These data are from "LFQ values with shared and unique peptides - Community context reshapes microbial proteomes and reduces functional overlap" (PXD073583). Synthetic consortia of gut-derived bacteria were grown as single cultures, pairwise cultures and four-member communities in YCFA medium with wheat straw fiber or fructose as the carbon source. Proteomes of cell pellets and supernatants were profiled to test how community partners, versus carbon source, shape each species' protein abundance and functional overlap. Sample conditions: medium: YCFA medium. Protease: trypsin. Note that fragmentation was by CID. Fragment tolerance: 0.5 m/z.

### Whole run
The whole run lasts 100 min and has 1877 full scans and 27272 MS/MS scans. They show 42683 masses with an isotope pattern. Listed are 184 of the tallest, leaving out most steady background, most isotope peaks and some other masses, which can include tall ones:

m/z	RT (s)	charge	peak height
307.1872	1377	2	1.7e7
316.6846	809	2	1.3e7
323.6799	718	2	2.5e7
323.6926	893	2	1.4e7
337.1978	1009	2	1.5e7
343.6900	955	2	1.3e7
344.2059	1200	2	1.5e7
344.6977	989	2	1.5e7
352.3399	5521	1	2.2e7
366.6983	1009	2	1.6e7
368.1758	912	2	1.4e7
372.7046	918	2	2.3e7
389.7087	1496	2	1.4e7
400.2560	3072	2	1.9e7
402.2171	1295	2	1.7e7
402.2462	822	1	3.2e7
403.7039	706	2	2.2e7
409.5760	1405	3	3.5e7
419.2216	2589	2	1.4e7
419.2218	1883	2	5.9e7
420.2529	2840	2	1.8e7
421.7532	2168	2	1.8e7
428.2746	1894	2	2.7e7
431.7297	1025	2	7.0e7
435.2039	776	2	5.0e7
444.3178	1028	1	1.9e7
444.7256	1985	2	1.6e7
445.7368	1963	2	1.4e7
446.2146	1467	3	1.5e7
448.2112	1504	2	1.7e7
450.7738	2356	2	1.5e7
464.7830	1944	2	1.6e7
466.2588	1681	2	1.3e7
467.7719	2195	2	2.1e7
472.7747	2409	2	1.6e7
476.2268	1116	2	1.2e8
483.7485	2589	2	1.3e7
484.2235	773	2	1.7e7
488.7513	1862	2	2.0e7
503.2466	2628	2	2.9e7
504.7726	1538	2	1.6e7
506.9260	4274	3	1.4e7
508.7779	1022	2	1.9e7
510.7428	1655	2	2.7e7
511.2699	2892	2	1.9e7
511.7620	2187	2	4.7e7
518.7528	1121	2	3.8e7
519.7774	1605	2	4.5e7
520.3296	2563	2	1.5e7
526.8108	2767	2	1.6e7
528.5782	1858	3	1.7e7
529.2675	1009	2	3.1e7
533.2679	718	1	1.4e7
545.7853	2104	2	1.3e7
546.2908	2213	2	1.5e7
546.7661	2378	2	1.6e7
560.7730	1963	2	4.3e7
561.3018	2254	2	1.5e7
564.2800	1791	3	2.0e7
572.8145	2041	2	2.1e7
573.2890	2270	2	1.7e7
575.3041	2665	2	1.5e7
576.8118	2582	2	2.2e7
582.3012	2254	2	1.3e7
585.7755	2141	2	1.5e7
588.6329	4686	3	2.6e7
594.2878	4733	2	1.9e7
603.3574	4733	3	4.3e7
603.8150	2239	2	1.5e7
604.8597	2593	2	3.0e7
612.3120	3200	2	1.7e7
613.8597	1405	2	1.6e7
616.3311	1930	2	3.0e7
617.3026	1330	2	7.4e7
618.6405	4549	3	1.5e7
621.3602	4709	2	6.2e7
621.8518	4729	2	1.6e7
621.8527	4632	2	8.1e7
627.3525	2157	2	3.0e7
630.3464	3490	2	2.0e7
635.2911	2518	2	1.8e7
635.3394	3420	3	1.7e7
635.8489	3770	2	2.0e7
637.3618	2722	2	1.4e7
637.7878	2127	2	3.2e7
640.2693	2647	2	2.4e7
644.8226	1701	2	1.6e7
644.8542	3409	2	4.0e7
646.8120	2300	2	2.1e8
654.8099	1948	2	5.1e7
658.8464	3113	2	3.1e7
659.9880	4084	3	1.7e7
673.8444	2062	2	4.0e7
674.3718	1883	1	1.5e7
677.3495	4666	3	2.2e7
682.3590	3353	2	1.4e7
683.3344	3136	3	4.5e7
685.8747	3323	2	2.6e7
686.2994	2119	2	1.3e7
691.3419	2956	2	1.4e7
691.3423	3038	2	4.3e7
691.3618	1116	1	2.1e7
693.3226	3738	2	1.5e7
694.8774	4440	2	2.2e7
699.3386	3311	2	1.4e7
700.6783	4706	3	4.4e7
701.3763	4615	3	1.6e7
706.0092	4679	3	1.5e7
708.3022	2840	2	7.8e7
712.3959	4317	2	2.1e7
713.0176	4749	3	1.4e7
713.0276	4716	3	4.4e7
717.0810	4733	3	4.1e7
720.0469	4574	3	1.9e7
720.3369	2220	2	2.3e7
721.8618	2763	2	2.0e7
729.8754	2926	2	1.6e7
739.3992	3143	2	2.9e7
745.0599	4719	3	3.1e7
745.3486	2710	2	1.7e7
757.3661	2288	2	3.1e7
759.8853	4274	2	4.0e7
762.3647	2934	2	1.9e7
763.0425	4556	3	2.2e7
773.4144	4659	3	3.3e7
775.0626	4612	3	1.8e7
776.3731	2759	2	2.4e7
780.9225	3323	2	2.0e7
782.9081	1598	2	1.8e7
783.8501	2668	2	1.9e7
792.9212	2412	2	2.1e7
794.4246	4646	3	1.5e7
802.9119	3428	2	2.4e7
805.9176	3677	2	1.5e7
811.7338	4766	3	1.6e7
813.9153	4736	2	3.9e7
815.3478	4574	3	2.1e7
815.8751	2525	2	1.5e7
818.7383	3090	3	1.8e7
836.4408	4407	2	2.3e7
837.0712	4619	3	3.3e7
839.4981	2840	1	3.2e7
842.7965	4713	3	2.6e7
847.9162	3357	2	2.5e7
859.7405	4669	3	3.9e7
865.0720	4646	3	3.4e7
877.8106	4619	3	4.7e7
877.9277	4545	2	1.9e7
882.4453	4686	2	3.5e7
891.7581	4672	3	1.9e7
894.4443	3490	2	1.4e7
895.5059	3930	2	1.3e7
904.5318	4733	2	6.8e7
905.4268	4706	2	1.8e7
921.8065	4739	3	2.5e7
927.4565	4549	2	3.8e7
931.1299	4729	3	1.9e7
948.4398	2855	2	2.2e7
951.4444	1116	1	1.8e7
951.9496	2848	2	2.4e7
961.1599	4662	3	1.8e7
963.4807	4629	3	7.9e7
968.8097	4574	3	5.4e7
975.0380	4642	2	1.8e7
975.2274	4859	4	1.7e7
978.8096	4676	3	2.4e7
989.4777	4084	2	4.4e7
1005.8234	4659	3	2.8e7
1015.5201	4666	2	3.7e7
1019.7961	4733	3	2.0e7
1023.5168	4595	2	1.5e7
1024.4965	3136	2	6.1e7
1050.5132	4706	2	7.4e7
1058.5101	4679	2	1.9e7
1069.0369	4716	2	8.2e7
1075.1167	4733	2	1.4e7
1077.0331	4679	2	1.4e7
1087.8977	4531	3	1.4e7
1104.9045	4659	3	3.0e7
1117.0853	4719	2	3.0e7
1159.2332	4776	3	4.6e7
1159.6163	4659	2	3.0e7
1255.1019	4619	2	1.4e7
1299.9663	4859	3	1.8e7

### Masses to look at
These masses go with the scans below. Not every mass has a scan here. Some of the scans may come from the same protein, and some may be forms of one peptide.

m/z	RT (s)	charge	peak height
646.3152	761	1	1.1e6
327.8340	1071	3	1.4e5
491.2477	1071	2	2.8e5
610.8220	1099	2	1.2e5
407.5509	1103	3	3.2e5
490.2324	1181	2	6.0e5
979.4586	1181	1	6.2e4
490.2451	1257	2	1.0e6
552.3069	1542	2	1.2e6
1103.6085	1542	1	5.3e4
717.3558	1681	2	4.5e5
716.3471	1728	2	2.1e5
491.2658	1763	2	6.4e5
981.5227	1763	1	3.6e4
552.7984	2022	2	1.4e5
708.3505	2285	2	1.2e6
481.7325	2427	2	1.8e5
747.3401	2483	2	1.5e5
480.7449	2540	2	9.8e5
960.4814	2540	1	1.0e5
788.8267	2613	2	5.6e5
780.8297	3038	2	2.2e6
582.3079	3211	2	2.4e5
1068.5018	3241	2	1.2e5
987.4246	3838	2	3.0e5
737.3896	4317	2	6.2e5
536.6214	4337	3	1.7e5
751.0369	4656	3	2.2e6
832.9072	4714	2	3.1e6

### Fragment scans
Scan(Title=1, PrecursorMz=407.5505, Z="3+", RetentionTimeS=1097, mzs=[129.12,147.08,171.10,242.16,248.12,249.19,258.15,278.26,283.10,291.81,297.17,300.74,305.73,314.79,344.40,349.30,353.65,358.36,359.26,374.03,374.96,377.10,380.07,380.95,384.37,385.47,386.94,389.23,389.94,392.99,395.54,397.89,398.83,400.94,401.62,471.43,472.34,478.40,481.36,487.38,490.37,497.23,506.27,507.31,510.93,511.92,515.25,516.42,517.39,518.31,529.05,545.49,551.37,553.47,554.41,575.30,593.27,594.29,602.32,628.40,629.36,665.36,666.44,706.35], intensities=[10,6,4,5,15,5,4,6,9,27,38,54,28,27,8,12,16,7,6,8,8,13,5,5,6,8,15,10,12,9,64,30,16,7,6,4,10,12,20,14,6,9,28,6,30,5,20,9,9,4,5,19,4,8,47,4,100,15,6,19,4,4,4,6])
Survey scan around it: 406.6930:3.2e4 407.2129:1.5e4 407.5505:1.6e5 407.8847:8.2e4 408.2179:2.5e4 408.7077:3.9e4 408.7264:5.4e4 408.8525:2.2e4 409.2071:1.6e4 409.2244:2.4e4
Assignment: IKDGTLSEETK, probability 99%
Protein: MutS domain V (SAMN02745229_01046, A0A1M5WK65, Butyrivibrio fibrisolvens)
Ions assigned:
  593.27 y5
  554.41 y10^2+
  297.17 y5^2+
  506.27 y4
  305.73 b6-H2O^2+
  314.79 b6^2+
  481.36 y9-H2O^2+
  515.25 b5
  628.40 b6
  353.65 y6^2+
  594.29 y5 M+1
  248.12 y2
  487.38 b9^2+
  377.10 y3
  349.30 b7-H2O^2+
  478.40 b9-H2O^2+
  129.12 y1-H2O
  497.23 b5-H2O
  358.36 b7^2+
  507.31 y4 M+1
  490.37 y9^2+
  706.35 y6
  147.08 y1
  242.16 b2
  575.30 y5-H2O
  629.36 b6 M+1
  258.15 b5^2+

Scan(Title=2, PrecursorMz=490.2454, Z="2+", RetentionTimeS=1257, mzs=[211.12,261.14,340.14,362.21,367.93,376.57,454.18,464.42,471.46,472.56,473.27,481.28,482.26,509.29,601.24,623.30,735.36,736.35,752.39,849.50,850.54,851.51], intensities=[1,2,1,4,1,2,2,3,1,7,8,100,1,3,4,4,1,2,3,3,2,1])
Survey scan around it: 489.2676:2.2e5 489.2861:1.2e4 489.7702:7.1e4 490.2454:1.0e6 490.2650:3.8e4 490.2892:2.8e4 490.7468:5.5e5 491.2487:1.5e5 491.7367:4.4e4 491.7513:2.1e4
Assignment: QVENFTNK, probability 98%
Protein: MutS domain V (SAMN02745229_01046, A0A1M5WK65, Butyrivibrio fibrisolvens)
Ions assigned:
  481.28 precursor-H2O^2+
  601.24 b5-NH3
  623.30 y5
  362.21 y3
  752.39 y6
  509.29 y4
  454.18 b4-NH3
  261.14 y2
  340.14 b3-NH3
  211.12 b2-NH3

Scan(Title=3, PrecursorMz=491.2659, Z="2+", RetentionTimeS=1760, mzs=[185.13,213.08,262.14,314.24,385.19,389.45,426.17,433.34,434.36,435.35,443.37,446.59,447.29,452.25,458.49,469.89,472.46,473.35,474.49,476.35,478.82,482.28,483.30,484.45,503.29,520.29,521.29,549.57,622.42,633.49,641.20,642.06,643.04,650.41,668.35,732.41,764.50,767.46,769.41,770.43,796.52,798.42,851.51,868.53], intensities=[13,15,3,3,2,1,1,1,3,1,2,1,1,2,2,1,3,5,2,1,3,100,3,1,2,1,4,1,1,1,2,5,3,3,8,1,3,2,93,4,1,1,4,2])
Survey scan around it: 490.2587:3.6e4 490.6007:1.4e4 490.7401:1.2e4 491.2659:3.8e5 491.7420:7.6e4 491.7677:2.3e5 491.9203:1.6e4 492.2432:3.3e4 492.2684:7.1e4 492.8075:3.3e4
Assignment: IVTFSGTEK, probability 99%
Protein: Peptide chain release factor 3 (prfC, A0A1M6CEL9, Butyrivibrio fibrisolvens)
Ions assigned:
  482.28 precursor-H2O^2+
  769.41 y7
  213.08 b2
  185.13 a2
  668.35 y6
  770.43 y7 M+1
  521.29 y5
  851.51 y8-NH3
  434.36 y4
  650.41 y6-H2O
  314.24 b3
  385.19 y7^2+
  503.29 y5-H2O
  868.53 y8
  435.35 y4 M+1

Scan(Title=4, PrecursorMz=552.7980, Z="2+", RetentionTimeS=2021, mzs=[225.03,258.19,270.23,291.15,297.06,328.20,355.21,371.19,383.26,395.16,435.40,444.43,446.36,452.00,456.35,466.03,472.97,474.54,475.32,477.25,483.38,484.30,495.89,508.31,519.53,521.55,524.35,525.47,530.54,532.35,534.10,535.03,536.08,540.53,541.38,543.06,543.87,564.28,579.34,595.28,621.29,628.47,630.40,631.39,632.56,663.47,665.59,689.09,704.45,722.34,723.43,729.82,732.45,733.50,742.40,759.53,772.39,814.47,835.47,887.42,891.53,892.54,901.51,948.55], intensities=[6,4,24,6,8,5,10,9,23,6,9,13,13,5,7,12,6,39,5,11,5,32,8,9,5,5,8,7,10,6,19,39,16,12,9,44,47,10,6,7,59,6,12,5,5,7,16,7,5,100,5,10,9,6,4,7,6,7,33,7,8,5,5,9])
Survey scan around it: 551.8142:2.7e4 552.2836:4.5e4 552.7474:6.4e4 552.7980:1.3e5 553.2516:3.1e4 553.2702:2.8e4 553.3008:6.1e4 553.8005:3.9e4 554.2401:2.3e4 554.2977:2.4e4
Assignment: GVLITGSN[+0.9840]ASGK, probability 90%
Protein: MutS domain V (SAMN02745229_01046, A0A1M5WK65, Butyrivibrio fibrisolvens)
Ions assigned:
  722.34 y8
  621.29 y7
  543.87 precursor-H2O^2+
  835.47 y9
  484.30 b5
  270.23 b3
  383.26 b4
  477.25 y5
  355.21 a4
  564.28 y6
  948.55 y10
  541.38 b6
  456.35 a5
  814.47 b9
  291.15 y3
  628.47 b7
  723.43 y8 M+1
  901.51 b10

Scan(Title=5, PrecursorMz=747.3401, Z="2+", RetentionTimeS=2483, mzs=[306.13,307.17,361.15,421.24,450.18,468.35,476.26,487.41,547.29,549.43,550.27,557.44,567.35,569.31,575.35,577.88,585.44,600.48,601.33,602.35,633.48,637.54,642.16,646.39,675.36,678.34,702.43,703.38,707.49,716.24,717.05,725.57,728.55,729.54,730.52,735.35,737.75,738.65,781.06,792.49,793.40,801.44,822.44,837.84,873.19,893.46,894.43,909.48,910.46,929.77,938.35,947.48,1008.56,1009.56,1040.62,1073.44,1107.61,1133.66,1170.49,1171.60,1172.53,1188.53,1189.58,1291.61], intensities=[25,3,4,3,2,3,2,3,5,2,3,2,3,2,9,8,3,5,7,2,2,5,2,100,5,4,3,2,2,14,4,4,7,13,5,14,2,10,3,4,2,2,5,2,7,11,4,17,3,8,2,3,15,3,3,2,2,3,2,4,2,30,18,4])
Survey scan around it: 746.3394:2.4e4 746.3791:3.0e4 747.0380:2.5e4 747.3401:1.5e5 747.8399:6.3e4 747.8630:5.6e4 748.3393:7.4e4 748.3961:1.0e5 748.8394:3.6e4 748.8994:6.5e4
Assignment: [-17.0265]-QVENFTNKEDMR, probability 99%
Protein: MutS domain V (SAMN02745229_01046, A0A1M5WK65, Butyrivibrio fibrisolvens)
Ions assigned:
  1188.53 b10
  306.13 y2
  1189.58 b10 M+1
  893.46 y7
  738.65 precursor-H2O^2+
  577.88 y9^2+
  601.33 b5
  894.43 y7 M+1
  1171.60 b10-NH3
  792.49 y6
  678.34 y5
  1291.61 a11
  702.43 b6
  550.27 y4
  1040.62 y8
  421.24 y3
  1170.49 b10-H2O
  1172.53 b10-NH3 M+1
  793.40 y6 M+1
  602.35 b5 M+1
  1073.44 b9

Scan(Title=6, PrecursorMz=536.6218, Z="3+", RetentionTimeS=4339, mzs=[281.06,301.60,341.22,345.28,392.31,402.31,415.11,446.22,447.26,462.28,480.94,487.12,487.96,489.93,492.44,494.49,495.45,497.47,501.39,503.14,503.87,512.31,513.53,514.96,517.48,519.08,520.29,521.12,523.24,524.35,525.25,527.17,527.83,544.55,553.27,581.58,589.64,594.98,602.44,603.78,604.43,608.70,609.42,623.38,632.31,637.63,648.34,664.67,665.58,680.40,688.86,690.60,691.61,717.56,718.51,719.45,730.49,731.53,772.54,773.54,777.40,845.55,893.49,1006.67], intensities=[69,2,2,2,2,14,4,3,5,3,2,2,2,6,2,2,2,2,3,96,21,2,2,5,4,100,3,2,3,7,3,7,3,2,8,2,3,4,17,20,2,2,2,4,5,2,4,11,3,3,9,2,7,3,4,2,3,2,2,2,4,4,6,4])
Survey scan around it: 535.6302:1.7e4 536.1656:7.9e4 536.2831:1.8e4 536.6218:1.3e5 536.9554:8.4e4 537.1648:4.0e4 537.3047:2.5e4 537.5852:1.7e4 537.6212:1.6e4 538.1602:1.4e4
Assignment: NHGQLLDDIVTGLGR, probability 95%
Protein: MutS domain V (SAMN02745229_01046, A0A1M5WK65, Butyrivibrio fibrisolvens)
Ions assigned:
  281.06 a3
  503.87 b9^2+
  603.78 b11^2+
  602.44 y6
  402.31 y4
  688.86 b13^2+
  893.49 b8
  447.26 b8^2+
  1006.67 b9
  345.28 y3

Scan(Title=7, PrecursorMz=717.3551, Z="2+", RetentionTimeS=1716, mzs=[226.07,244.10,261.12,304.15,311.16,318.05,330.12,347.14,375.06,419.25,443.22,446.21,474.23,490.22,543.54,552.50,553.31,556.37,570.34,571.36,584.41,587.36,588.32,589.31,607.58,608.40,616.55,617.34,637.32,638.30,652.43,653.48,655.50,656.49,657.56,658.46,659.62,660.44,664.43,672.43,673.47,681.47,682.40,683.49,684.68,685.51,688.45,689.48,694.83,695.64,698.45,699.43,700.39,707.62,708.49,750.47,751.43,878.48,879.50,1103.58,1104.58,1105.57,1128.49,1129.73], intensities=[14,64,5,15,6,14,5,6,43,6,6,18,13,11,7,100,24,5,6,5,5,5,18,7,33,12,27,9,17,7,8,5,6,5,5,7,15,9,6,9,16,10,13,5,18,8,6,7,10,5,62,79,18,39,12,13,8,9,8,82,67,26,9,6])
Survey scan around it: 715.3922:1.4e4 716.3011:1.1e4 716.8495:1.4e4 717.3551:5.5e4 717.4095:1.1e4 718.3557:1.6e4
Assignment: LSQPQQLM[+15.9949]ADER picked at isotope +2, probability 99%
Protein: Peptide chain release factor 3 (prfC, A0A1M6CEL9, Butyrivibrio fibrisolvens)
Ions assigned:
  552.50 y9^2+
  1103.58 y9
  1104.58 y9 M+1
  707.62 precursor-H2O^2+
  616.55 y10^2+
  637.32 y5
  304.15 y2
  750.47 y6
  682.40 b6
  490.22 y4
  878.48 y7
  1128.49 b10
  751.43 y6 M+1
  638.30 y5 M+1
  419.25 y3
  664.43 b6-H2O
  311.16 b3-H2O
  683.49 b6 M+1

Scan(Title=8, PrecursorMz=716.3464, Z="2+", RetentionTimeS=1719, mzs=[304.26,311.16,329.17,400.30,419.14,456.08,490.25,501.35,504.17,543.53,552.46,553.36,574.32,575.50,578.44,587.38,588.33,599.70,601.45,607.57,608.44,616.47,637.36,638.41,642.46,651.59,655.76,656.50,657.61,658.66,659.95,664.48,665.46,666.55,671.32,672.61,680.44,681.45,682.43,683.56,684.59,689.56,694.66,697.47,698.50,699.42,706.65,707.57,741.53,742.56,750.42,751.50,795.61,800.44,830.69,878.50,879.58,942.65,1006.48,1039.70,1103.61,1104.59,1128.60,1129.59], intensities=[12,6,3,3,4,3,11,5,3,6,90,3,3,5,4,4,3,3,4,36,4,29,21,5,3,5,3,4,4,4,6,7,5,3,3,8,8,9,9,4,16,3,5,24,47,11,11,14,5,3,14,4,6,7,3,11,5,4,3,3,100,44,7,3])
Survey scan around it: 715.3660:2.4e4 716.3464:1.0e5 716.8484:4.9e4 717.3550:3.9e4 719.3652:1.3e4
Assignment: LSQPQQLM[+15.9949]ADER, probability 99%
Protein: Peptide chain release factor 3 (prfC, A0A1M6CEL9, Butyrivibrio fibrisolvens)
Ions assigned:
  1103.61 y9
  552.46 y9^2+
  1104.59 y9 M+1
  607.57 y10-H2O^2+
  616.47 y10^2+
  637.36 y5
  707.57 precursor-H2O^2+
  750.42 y6
  304.26 y2
  490.25 y4
  878.50 y7
  682.43 b6
  1128.60 b10
  664.48 b6-H2O
  311.16 b3-H2O
  659.95 y11^2+
  795.61 b7
  638.41 y5 M+1
  879.58 y7 M+1
  751.50 y6 M+1
  942.65 b8
  683.56 b6 M+1
  419.14 y3
  1129.59 b10 M+1
  329.17 b3
  1006.48 y8

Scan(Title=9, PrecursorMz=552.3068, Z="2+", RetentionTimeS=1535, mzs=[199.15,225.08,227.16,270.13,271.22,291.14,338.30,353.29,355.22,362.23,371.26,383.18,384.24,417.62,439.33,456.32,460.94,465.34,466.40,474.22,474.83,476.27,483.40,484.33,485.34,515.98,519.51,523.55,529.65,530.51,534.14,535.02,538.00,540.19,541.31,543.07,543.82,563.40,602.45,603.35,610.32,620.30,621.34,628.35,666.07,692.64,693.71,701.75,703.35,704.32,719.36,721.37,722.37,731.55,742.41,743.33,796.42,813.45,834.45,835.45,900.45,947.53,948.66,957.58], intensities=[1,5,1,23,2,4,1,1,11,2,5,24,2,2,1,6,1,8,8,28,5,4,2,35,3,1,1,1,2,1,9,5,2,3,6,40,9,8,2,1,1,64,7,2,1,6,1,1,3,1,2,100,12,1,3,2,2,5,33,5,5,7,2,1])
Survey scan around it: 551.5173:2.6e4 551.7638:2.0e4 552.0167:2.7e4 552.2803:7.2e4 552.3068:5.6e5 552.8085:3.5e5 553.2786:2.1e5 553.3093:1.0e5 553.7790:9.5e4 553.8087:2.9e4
Against scan 4, this peptide measures about 0.98 Da lighter. Recurring here: that scan's b3, b4, b5, b6 and y3.
Assignment: GVLITGSNASGK, probability 99%
Protein: MutS domain V (SAMN02745229_01046, A0A1M5WK65, Butyrivibrio fibrisolvens)
Ions assigned:
  721.37 y8
  620.30 y7
  543.07 precursor-H2O^2+
  484.33 b5
  834.45 y9
  474.22 y10^2+
  383.18 b4
  270.13 b3
  722.37 y8 M+1
  355.22 a4
  563.40 y6
  947.53 y10
  621.34 y7 M+1
  456.32 a5
  541.31 b6
  900.45 b10
  835.45 y9 M+1
  813.45 b9
  476.27 y5
  291.14 y3
  742.41 b8
  485.34 b5 M+1
  703.35 y8-H2O
  417.62 y9^2+
  362.23 y4
  948.66 y10 M+1
  743.33 b8 M+1
  384.24 b4 M+1

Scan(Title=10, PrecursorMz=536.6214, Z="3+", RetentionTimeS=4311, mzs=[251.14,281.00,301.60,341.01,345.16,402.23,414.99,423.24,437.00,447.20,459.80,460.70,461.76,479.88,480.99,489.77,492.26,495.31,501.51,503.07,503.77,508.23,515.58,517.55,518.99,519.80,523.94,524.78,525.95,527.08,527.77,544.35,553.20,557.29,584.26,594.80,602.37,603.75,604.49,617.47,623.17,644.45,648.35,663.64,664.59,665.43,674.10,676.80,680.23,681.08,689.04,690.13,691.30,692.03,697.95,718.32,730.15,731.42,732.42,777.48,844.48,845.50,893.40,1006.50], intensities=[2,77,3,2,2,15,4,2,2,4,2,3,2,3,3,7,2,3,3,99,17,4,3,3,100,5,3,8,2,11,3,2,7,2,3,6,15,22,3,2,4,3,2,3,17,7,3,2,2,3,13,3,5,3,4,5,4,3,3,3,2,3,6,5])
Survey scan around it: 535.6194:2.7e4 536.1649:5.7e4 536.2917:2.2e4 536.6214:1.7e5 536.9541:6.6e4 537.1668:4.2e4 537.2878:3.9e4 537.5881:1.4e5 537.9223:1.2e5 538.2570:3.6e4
The same precursor as scan 6 and at about the same time. Recurring here: scan 6's b8^2+, b9, b9^2+, b11^2+, b13^2+, y3, y4 and y6.
Assignment: NHGQLLDDIVTGLGR, probability 95%
Protein: MutS domain V (SAMN02745229_01046, A0A1M5WK65, Butyrivibrio fibrisolvens)
Ions assigned:
  281.00 a3
  603.75 b11^2+
  503.77 b9^2+
  402.23 y4
  602.37 y6
  689.04 b13^2+
  893.40 b8
  1006.50 b9
  447.20 b8^2+
  345.16 y3

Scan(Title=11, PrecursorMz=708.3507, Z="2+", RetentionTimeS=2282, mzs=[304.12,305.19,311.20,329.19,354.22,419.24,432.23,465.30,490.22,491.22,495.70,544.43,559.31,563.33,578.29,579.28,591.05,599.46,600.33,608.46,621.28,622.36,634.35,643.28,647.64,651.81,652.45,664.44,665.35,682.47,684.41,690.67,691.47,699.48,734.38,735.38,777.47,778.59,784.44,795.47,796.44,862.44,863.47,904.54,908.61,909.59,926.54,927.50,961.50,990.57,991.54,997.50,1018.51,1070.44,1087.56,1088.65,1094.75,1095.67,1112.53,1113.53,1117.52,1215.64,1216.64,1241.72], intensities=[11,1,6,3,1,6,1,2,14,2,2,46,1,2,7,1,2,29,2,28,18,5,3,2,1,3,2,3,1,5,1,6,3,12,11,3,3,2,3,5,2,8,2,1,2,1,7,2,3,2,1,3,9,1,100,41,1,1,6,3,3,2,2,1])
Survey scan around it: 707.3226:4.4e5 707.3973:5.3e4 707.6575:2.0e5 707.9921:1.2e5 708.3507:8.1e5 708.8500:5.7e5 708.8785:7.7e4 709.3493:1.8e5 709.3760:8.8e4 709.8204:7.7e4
Against scan 8, the neutral mass is about 15.99 Da lighter. Recurring here: that scan's b3, b6, b7, y2, y3 and y4. Moved by the same mass: that scan's b8 to 926.54, b10 to 1112.53, y5 to 621.28, y6 to 734.38, y7 to 862.44.
Assignment: LSQPQQLMADER, probability 99%
Protein: Peptide chain release factor 3 (prfC, A0A1M6CEL9, Butyrivibrio fibrisolvens)
Ions assigned:
  1087.56 y9
  544.43 y9^2+
  1088.65 y9 M+1
  599.46 y10-H2O^2+
  608.46 y10^2+
  621.28 y5
  490.22 y4
  699.48 precursor-H2O^2+
  304.12 y2
  734.38 y6
  862.44 y7
  926.54 b8
  419.24 y3
  1112.53 b10
  311.20 b3-H2O
  682.47 b6
  795.47 b7
  622.36 y5 M+1
  735.38 y6 M+1
  664.44 b6-H2O
  329.19 b3
  651.81 y11^2+
  1113.53 b10 M+1
  777.47 b7-H2O
  997.50 b9
  863.47 y7 M+1
  491.22 y4 M+1
  796.44 b7 M+1
  990.57 y8
  927.50 b8 M+1
  991.54 y8 M+1

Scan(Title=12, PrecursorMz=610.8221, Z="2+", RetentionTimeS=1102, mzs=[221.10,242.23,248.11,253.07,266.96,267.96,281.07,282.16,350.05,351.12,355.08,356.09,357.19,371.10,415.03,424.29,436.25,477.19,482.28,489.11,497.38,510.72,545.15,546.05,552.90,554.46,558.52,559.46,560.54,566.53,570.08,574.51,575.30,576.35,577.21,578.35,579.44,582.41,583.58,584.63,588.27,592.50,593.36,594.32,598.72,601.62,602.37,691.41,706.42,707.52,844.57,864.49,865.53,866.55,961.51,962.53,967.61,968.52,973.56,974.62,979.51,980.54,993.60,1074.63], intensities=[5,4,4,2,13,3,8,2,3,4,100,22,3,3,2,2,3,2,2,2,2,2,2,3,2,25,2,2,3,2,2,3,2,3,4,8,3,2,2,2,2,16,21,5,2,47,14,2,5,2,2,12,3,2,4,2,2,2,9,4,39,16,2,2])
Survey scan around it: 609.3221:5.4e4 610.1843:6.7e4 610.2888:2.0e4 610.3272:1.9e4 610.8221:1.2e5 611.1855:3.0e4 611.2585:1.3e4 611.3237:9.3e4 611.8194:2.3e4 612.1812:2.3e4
The same neutral mass as scan 1, at another charge and at about the same time. The peaks in common include that scan's b2, y2, y5, y6 and y10^2+.
Assignment: IKDGTLSEETK, probability 99%
Protein: MutS domain V (SAMN02745229_01046, A0A1M5WK65, Butyrivibrio fibrisolvens)
Ions assigned:
  601.62 precursor-H2O^2+
  979.51 y9
  554.46 y10^2+
  593.36 y5
  980.54 y9 M+1
  864.49 y8
  973.56 b9
  594.32 y5 M+1
  706.42 y6
  961.51 y9-H2O
  974.62 b9 M+1
  242.23 b2
  248.11 y2
  865.53 y8 M+1
  576.35 y5-NH3
  497.38 b5-H2O
  1074.63 b10
  707.52 y6 M+1

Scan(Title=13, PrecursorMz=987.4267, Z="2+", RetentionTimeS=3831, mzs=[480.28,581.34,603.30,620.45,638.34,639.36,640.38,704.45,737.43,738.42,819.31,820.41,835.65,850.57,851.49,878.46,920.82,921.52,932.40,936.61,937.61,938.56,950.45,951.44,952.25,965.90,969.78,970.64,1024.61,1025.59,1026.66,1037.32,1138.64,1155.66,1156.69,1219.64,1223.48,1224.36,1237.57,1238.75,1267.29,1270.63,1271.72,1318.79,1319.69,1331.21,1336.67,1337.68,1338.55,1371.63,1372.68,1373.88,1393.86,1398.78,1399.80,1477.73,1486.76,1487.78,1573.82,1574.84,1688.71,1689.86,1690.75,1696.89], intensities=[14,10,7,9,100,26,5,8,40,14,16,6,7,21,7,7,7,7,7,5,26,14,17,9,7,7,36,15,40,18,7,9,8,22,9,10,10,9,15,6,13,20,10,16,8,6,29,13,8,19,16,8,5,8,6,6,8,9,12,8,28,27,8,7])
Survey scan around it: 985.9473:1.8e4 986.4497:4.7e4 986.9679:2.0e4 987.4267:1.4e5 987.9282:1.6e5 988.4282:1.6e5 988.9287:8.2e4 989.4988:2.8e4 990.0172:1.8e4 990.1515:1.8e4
Assignment: WVDSDTDMSSLVGTSDMK, probability 99%
Protein: Peptide chain release factor 3 (prfC, A0A1M6CEL9, Butyrivibrio fibrisolvens)
Ions assigned:
  638.34 y6
  1024.61 y10
  737.43 y7
  1336.67 b12
  1688.71 y16
  1689.86 y16 M+1
  639.36 y6 M+1
  937.61 y9
  1155.66 y11
  850.57 y8
  1270.63 y12
  1371.63 y13
  1025.59 y10 M+1
  950.45 b8
  819.31 b7
  1372.68 y13 M+1
  1237.57 b11
  738.42 y7 M+1
  480.28 y4
  938.56 y9 M+1
  1337.68 b12 M+1
  1573.82 y15
  1271.72 y12 M+1
  581.34 y5
  1219.64 b11-H2O
  951.44 b8 M+1
  1156.69 y11 M+1
  1037.32 b9
  1487.78 y14 M+1
  1486.76 y14
  704.45 b6
  1138.64 y11-NH3
  1574.84 y15 M+1
  851.49 y8 M+1
  1696.89 b16
  932.40 b8-H2O
  603.30 b5
  1238.75 b11 M+1
  820.41 b7 M+1
  1477.73 b14-NH3
  1393.86 b13

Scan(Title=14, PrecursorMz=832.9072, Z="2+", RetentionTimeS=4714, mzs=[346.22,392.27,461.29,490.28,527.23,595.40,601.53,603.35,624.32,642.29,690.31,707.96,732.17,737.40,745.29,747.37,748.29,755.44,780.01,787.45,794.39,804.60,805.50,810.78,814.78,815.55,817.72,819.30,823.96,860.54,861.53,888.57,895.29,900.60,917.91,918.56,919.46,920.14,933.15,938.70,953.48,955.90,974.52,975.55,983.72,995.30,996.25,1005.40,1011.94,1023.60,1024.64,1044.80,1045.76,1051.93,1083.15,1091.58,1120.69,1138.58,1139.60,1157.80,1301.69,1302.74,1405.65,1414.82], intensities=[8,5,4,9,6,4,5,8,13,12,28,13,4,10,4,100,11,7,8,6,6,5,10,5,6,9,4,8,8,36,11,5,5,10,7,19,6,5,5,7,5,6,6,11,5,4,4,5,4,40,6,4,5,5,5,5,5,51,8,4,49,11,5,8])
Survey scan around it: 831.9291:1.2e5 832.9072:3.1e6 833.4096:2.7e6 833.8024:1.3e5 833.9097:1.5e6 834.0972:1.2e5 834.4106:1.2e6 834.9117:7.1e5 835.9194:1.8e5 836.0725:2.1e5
Assignment: YSLYDYIGSLDDLK, probability 99%
Protein: MutS domain V (SAMN02745229_01046, A0A1M5WK65, Butyrivibrio fibrisolvens)
Ions assigned:
  747.37 y7
  1138.58 y10
  1301.69 y11
  1023.60 y9
  860.54 y8
  690.31 y6
  918.56 b7
  707.96 y12^2+
  624.32 b5-H2O
  642.29 b5
  975.55 b8
  861.53 y8 M+1
  1302.74 y11 M+1
  748.29 y7 M+1
  900.60 b7-H2O
  805.50 b6
  490.28 y4
  346.22 b3-H2O
  1414.82 y12
  1139.60 y10 M+1
  603.35 y5
  823.96 precursor-H2O^2+
  919.46 b7 M+1
  527.23 b4
  787.45 b6-H2O
  1024.64 y9 M+1
  1405.65 b12
  1120.69 y10-H2O

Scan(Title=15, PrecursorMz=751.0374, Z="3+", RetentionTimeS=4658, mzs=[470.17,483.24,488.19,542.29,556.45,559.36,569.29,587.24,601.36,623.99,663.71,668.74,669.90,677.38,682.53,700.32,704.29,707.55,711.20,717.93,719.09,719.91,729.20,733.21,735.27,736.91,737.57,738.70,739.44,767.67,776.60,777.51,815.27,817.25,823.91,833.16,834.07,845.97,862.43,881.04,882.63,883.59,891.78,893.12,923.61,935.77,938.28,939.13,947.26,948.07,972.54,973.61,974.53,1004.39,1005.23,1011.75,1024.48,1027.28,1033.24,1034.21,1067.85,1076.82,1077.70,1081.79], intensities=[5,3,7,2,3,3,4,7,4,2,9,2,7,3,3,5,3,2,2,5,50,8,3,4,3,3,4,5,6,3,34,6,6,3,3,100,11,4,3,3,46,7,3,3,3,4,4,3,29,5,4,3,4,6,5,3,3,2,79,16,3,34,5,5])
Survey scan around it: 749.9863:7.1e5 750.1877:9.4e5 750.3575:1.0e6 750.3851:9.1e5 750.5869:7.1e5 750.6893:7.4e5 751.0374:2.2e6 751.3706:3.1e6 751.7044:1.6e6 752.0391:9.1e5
Assignment: VSGDEVIDPVEHEFSAFVFK, probability 99%
Protein: Peptide chain release factor 3 (prfC, A0A1M6CEL9, Butyrivibrio fibrisolvens)
Ions assigned:
  833.16 y14^2+
  1033.24 y18^2+
  719.09 y12^2+
  882.63 y15^2+
  1076.82 y19^2+
  776.60 y13^2+
  947.26 y16^2+
  488.19 b5
  587.24 b6
  815.27 b8
  700.32 b7
  974.53 y8

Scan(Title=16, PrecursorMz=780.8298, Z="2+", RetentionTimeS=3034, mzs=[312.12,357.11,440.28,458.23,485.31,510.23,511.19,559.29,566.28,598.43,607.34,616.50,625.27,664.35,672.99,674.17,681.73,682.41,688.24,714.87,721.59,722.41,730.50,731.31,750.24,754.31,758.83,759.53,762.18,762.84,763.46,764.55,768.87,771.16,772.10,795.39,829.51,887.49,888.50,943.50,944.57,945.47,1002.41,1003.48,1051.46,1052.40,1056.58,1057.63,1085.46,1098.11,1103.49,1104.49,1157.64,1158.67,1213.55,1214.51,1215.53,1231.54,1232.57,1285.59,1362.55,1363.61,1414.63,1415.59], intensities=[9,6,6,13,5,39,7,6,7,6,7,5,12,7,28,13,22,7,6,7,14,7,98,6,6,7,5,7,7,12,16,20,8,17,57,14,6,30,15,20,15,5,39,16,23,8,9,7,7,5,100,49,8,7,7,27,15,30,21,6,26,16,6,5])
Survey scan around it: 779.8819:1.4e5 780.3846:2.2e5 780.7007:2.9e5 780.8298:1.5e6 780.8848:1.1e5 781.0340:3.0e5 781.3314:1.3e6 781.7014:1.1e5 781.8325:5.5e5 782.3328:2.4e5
Assignment: TPMQTDDFDSFEK, probability 99%
Protein: MutS domain V (SAMN02745229_01046, A0A1M5WK65, Butyrivibrio fibrisolvens)
Ions assigned:
  1103.49 y9
  730.50 y12^2+
  772.10 precursor-H2O^2+
  1104.49 y9 M+1
  1002.41 y8
  510.23 y4
  1231.54 y10
  887.49 y7
  672.99 y11-H2O^2+
  1214.51 y10-NH3
  1362.55 y11
  1051.46 b9
  681.73 y11^2+
  1232.57 y10 M+1
  1363.61 y11 M+1
  1003.48 y8 M+1
  1215.53 y10-NH3 M+1
  888.50 y7 M+1
  458.23 b4
  625.27 y5
  312.12 b3-H2O
  1052.40 b9 M+1
  754.31 y6-H2O
  1085.46 y9-H2O
  1213.55 y10-H2O
  511.19 y4 M+1
  440.28 b4-H2O
  1414.63 b12
  1285.59 b11
  559.29 b5
  1415.59 b12 M+1
  616.50 y10^2+

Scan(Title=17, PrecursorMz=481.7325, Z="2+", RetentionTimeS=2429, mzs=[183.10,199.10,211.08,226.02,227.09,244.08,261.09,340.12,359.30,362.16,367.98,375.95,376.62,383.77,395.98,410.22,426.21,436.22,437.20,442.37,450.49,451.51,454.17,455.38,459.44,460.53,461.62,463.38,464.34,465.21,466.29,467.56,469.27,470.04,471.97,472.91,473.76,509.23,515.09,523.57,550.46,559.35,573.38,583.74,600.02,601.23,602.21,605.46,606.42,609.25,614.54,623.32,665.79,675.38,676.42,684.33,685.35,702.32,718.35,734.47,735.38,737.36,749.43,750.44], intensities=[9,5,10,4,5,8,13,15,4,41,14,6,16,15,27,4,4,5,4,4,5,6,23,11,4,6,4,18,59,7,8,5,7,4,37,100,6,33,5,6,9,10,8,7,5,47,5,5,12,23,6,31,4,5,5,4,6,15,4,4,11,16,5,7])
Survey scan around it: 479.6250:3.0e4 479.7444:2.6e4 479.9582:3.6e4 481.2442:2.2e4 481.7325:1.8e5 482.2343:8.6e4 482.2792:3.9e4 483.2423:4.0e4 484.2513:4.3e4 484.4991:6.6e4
Relative to scan 2, this peptide measures about 17.03 Da lighter. Shared peaks include that scan's y2, y3, y4 and y5.
Assignment: [-17.0265]-QVENFTNK, probability 95%
Protein: MutS domain V (SAMN02745229_01046, A0A1M5WK65, Butyrivibrio fibrisolvens)
Ions assigned:
  472.91 precursor-H2O^2+
  601.23 b5
  362.16 y3
  509.23 y4
  623.32 y5
  454.17 b4
  376.62 y6^2+
  340.12 b3
  702.32 b6
  261.09 y2
  735.38 y6-NH3
  211.08 b2
  183.10 a2
  244.08 y2-NH3
  685.35 b6-NH3
  602.21 b5 M+1
  436.22 b4-H2O
  684.33 b6-H2O

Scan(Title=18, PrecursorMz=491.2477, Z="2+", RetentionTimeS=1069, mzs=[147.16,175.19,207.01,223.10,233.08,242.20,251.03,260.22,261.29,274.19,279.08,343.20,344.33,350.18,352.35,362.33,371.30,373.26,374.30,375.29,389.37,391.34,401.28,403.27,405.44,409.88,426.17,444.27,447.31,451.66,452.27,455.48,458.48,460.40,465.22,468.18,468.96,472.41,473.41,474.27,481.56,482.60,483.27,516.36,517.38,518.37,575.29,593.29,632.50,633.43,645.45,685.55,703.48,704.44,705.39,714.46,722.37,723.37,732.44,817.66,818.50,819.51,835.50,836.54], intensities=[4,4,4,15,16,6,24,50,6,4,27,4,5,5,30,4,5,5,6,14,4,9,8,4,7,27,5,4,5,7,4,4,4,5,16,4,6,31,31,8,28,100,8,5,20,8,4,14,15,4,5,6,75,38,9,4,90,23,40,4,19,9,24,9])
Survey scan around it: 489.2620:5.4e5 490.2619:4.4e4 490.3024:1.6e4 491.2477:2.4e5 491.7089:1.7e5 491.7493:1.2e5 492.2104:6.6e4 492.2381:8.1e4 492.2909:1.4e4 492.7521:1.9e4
Assignment: YDADKEIK, probability 99%
Protein: Peptide chain release factor 3 (prfC, A0A1M6CEL9, Butyrivibrio fibrisolvens)
Ions assigned:
  482.60 precursor-H2O^2+
  722.37 b6
  703.48 y6
  260.22 y2
  704.44 y6 M+1
  352.35 y6^2+
  409.88 y7^2+
  279.08 b2
  835.50 b7
  723.37 b6 M+1
  517.38 y4
  818.50 y7
  465.22 b4
  632.50 y5
  593.29 b5
  836.54 b7 M+1
  819.51 y7 M+1
  518.37 y4 M+1
  685.55 y6-H2O
  242.20 y2-H2O
  447.31 b4-H2O
  350.18 b3
  371.30 y3-H2O
  389.37 y3
  575.29 b5-H2O
  633.43 y5 M+1
  147.16 y1

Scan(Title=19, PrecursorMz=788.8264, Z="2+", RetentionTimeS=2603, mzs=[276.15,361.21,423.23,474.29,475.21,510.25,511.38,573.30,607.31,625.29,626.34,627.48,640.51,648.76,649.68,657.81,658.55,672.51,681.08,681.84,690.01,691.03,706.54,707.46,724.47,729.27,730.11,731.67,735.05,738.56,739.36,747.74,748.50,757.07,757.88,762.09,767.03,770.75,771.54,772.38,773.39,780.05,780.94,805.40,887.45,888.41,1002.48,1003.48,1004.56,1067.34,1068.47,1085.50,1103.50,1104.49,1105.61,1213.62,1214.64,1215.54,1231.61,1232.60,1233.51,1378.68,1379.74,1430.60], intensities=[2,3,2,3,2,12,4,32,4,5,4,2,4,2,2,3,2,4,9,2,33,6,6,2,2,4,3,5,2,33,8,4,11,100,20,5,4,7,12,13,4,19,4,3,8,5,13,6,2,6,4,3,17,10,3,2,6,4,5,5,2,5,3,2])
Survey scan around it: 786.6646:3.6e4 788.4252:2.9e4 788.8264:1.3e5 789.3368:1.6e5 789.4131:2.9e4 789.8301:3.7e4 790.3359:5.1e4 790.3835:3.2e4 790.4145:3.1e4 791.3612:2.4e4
Against scan 16, this peptide measures about 15.99 Da heavier. The peaks in common include scan 16's y4, y5, y7, y8, y9 and y10. Shifted by that mass, divided by the ion's charge: that scan's b4 to 474.29, b9 to 1067.34, b12 to 1430.60, y11 to 1378.68, y11^2+ to 690.01.
Assignment: TPM[+15.9949]QTDDFDSFEK, probability 99%
Protein: MutS domain V (SAMN02745229_01046, A0A1M5WK65, Butyrivibrio fibrisolvens)
Ions assigned:
  738.56 y12^2+
  690.01 y11^2+
  780.05 precursor-H2O^2+
  1103.50 y9
  772.38 y6
  1002.48 y8
  510.25 y4
  1104.49 y9 M+1
  681.08 y11-H2O^2+
  887.45 y7
  1003.48 y8 M+1
  1067.34 b9
  1378.68 y11
  625.29 y5
  1231.61 y10
  1232.60 y10 M+1
  888.41 y7 M+1
  773.39 y6 M+1
  511.38 y4 M+1
  1068.47 b9 M+1
  1379.74 y11 M+1
  474.29 b4
  1085.50 y9-H2O
  805.40 b7
  1430.60 b12
  1213.62 y10-H2O
  276.15 y2
  423.23 y3

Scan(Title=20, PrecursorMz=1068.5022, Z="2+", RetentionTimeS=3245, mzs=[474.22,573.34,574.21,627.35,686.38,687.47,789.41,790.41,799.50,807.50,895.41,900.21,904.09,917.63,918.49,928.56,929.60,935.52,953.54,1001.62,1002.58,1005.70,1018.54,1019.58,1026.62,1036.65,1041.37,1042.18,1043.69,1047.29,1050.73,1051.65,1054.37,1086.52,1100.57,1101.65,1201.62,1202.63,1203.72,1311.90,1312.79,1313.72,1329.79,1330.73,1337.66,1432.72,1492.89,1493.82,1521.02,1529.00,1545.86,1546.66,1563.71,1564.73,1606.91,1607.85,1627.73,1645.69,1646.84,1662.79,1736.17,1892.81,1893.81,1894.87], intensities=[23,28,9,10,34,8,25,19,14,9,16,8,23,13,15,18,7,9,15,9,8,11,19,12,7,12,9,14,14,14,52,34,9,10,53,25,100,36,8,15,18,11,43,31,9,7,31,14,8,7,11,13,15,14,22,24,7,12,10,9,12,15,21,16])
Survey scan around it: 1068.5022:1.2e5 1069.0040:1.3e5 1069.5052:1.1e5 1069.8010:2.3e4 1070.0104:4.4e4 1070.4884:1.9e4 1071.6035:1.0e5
Assignment: ETVAENYQTGDELLVDDPK, probability 99%
Protein: Beta-mannosidase B (SAMN02745229_03209, A0A1M6BTM0, Butyrivibrio fibrisolvens)
Ions assigned:
  1201.62 y11
  1100.57 y10
  1329.79 y12
  1202.63 y11 M+1
  686.38 y6
  1330.73 y12 M+1
  1492.89 y13
  573.34 y5
  1101.65 y10 M+1
  789.41 b7-H2O
  1607.85 y14 M+1
  904.09 y16^2+
  474.22 y4
  1606.91 y14
  1893.81 b17 M+1
  1018.54 b9-H2O
  928.56 y8
  1892.81 b17
  918.49 b8-NH3
  1563.71 b14
  953.54 y17^2+
  1564.73 b14 M+1
  799.50 y7
  1043.69 y9
  1493.82 y13 M+1
  1546.66 b14-NH3
  1019.58 b9-H2O M+1
  627.35 b6-NH3
  1337.66 b12
  807.50 b7
  935.52 b8
  574.21 y5 M+1
  1662.79 b15
  687.47 y6 M+1
  1026.62 y9-NH3
  1432.72 b13-H2O
  929.60 y8 M+1

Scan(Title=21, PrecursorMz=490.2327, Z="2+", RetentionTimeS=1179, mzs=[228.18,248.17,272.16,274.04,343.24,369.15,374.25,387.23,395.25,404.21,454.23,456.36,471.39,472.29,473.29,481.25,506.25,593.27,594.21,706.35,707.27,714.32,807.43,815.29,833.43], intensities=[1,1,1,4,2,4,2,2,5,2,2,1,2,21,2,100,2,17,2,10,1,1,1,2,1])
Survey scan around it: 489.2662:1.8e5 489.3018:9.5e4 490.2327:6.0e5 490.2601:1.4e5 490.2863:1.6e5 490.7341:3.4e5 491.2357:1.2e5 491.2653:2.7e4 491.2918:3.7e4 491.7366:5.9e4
Relative to scan 12, this peptide measures about 241.18 Da lighter. Recurring here: scan 12's y2, y5 and y6.
Assignment: DGTLSEETK, probability 99%
Protein: MutS domain V (SAMN02745229_01046, A0A1M5WK65, Butyrivibrio fibrisolvens)
Ions assigned:
  481.25 precursor-H2O^2+
  593.27 y5
  706.35 y6
  395.25 y7-H2O^2+
  274.04 b3
  369.15 b4-H2O
  506.25 y4
  387.23 b4
  594.21 y5 M+1
  707.27 y6 M+1
  248.17 y2

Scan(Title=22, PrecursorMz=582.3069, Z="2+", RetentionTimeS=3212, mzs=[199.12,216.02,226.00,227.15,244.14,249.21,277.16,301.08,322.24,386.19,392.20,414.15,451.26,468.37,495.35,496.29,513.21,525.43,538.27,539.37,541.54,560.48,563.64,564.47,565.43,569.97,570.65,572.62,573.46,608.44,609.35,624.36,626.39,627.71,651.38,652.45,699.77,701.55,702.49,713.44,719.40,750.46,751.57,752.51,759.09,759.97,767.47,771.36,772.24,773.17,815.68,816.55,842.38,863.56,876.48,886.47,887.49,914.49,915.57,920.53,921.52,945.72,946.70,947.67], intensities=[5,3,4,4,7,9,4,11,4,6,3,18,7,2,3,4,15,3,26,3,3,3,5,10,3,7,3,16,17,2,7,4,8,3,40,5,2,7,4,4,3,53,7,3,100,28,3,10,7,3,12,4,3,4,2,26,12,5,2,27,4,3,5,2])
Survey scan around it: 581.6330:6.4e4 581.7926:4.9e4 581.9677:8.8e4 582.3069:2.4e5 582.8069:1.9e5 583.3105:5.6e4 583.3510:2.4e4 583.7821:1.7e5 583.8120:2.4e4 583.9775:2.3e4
Assignment: NEGLVLSEFR, probability 99%
Protein: Peptide chain release factor 3 (prfC, A0A1M6CEL9, Butyrivibrio fibrisolvens)
Ions assigned:
  750.46 y6
  651.38 y5
  920.53 y8
  538.27 y4
  414.15 b4
  573.46 precursor-H2O^2+
  513.21 b5
  301.08 b3
  626.39 b6
  244.14 b2
  751.57 y6 M+1
  609.35 b6-NH3
  451.26 y3
  386.19 a4
  652.45 y5 M+1
  921.52 y8 M+1
  496.29 b5-NH3
  322.24 y2
  713.44 b7
  227.15 b2-NH3
  863.56 y7
  539.37 y4 M+1
  842.38 b8
  495.35 b5-H2O
  216.02 a2
  608.44 b6-H2O

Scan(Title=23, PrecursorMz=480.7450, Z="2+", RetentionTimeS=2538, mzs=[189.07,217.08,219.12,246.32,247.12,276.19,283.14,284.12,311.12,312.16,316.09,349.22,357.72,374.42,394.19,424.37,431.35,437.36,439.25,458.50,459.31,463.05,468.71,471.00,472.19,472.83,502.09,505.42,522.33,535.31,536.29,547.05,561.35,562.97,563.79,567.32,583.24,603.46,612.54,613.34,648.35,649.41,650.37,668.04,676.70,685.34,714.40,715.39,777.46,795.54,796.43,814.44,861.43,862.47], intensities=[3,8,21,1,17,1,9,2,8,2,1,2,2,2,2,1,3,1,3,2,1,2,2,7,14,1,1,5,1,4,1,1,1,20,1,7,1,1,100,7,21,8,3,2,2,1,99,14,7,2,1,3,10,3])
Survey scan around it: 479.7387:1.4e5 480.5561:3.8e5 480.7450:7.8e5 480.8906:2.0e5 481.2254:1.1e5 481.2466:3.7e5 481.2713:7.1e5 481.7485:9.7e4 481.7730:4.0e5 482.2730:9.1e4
Assignment: VFFQYEK, probability 99%
Protein: MutS domain V (SAMN02745229_01046, A0A1M5WK65, Butyrivibrio fibrisolvens)
Ions assigned:
  714.40 y5
  219.12 a2
  247.12 b2
  715.39 y5 M+1
  861.43 y6
  567.32 y4
  505.42 b4-NH3
  431.35 y6^2+
  439.25 y3
  814.44 b6
  862.47 y6 M+1
  394.19 b3

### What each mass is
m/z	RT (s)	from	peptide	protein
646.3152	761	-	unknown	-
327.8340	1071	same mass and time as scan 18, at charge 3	YDADKEIK	prfC
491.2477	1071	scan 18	YDADKEIK	prfC
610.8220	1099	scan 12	IKDGTLSEETK	MutS domain V (A0A1M5WK65)
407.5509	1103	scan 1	IKDGTLSEETK	MutS domain V (A0A1M5WK65)
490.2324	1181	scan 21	DGTLSEETK	MutS domain V (A0A1M5WK65)
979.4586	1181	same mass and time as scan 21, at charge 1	DGTLSEETK	MutS domain V (A0A1M5WK65)
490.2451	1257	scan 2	QVENFTNK	MutS domain V (A0A1M5WK65)
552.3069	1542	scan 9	GVLITGSNASGK	MutS domain V (A0A1M5WK65)
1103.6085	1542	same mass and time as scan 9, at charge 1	GVLITGSNASGK	MutS domain V (A0A1M5WK65)
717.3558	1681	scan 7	LSQPQQLM[+15.9949]ADER picked at isotope +2	prfC
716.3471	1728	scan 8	LSQPQQLM[+15.9949]ADER	prfC
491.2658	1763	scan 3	IVTFSGTEK	prfC
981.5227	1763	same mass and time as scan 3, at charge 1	IVTFSGTEK	prfC
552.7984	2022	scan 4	GVLITGSN[+0.9840]ASGK	MutS domain V (A0A1M5WK65)
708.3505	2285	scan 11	LSQPQQLMADER	prfC
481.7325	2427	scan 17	[-17.0265]-QVENFTNK	MutS domain V (A0A1M5WK65)
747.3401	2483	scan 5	[-17.0265]-QVENFTNKEDMR	MutS domain V (A0A1M5WK65)
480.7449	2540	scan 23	VFFQYEK	MutS domain V (A0A1M5WK65)
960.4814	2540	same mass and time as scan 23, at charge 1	VFFQYEK	MutS domain V (A0A1M5WK65)
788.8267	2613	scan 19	TPM[+15.9949]QTDDFDSFEK	MutS domain V (A0A1M5WK65)
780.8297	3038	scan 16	TPMQTDDFDSFEK	MutS domain V (A0A1M5WK65)
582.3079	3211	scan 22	NEGLVLSEFR	prfC
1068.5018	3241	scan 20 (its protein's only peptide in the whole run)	ETVAENYQTGDELLVDDPK	Beta-mannosidase B (A0A1M6BTM0) (rests on one peptide)
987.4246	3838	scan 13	WVDSDTDMSSLVGTSDMK	prfC
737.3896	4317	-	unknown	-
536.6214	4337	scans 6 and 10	NHGQLLDDIVTGLGR	MutS domain V (A0A1M5WK65)
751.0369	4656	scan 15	VSGDEVIDPVEHEFSAFVFK	prfC
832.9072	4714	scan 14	YSLYDYIGSLDDLK	MutS domain V (A0A1M5WK65)

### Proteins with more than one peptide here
- Scans 1, 2, 4, 5, 6, 9, 10, 12, 14, 16, 17, 19, 21 and 23: 9 peptides of MutS domain V (SAMN02745229_01046, A0A1M5WK65, Butyrivibrio fibrisolvens). These scans cover residues 105-129, 145-158, 231-248, 300-314 and 367-378 of its 561 residues.
- Scans 3, 7, 8, 11, 13, 15, 18 and 22: 6 peptides of Peptide chain release factor 3 (prfC, A0A1M6CEL9, Butyrivibrio fibrisolvens). These scans cover residues 190-198, 284-303, 326-333, 343-354, 477-494 and 520-529 of its 531 residues.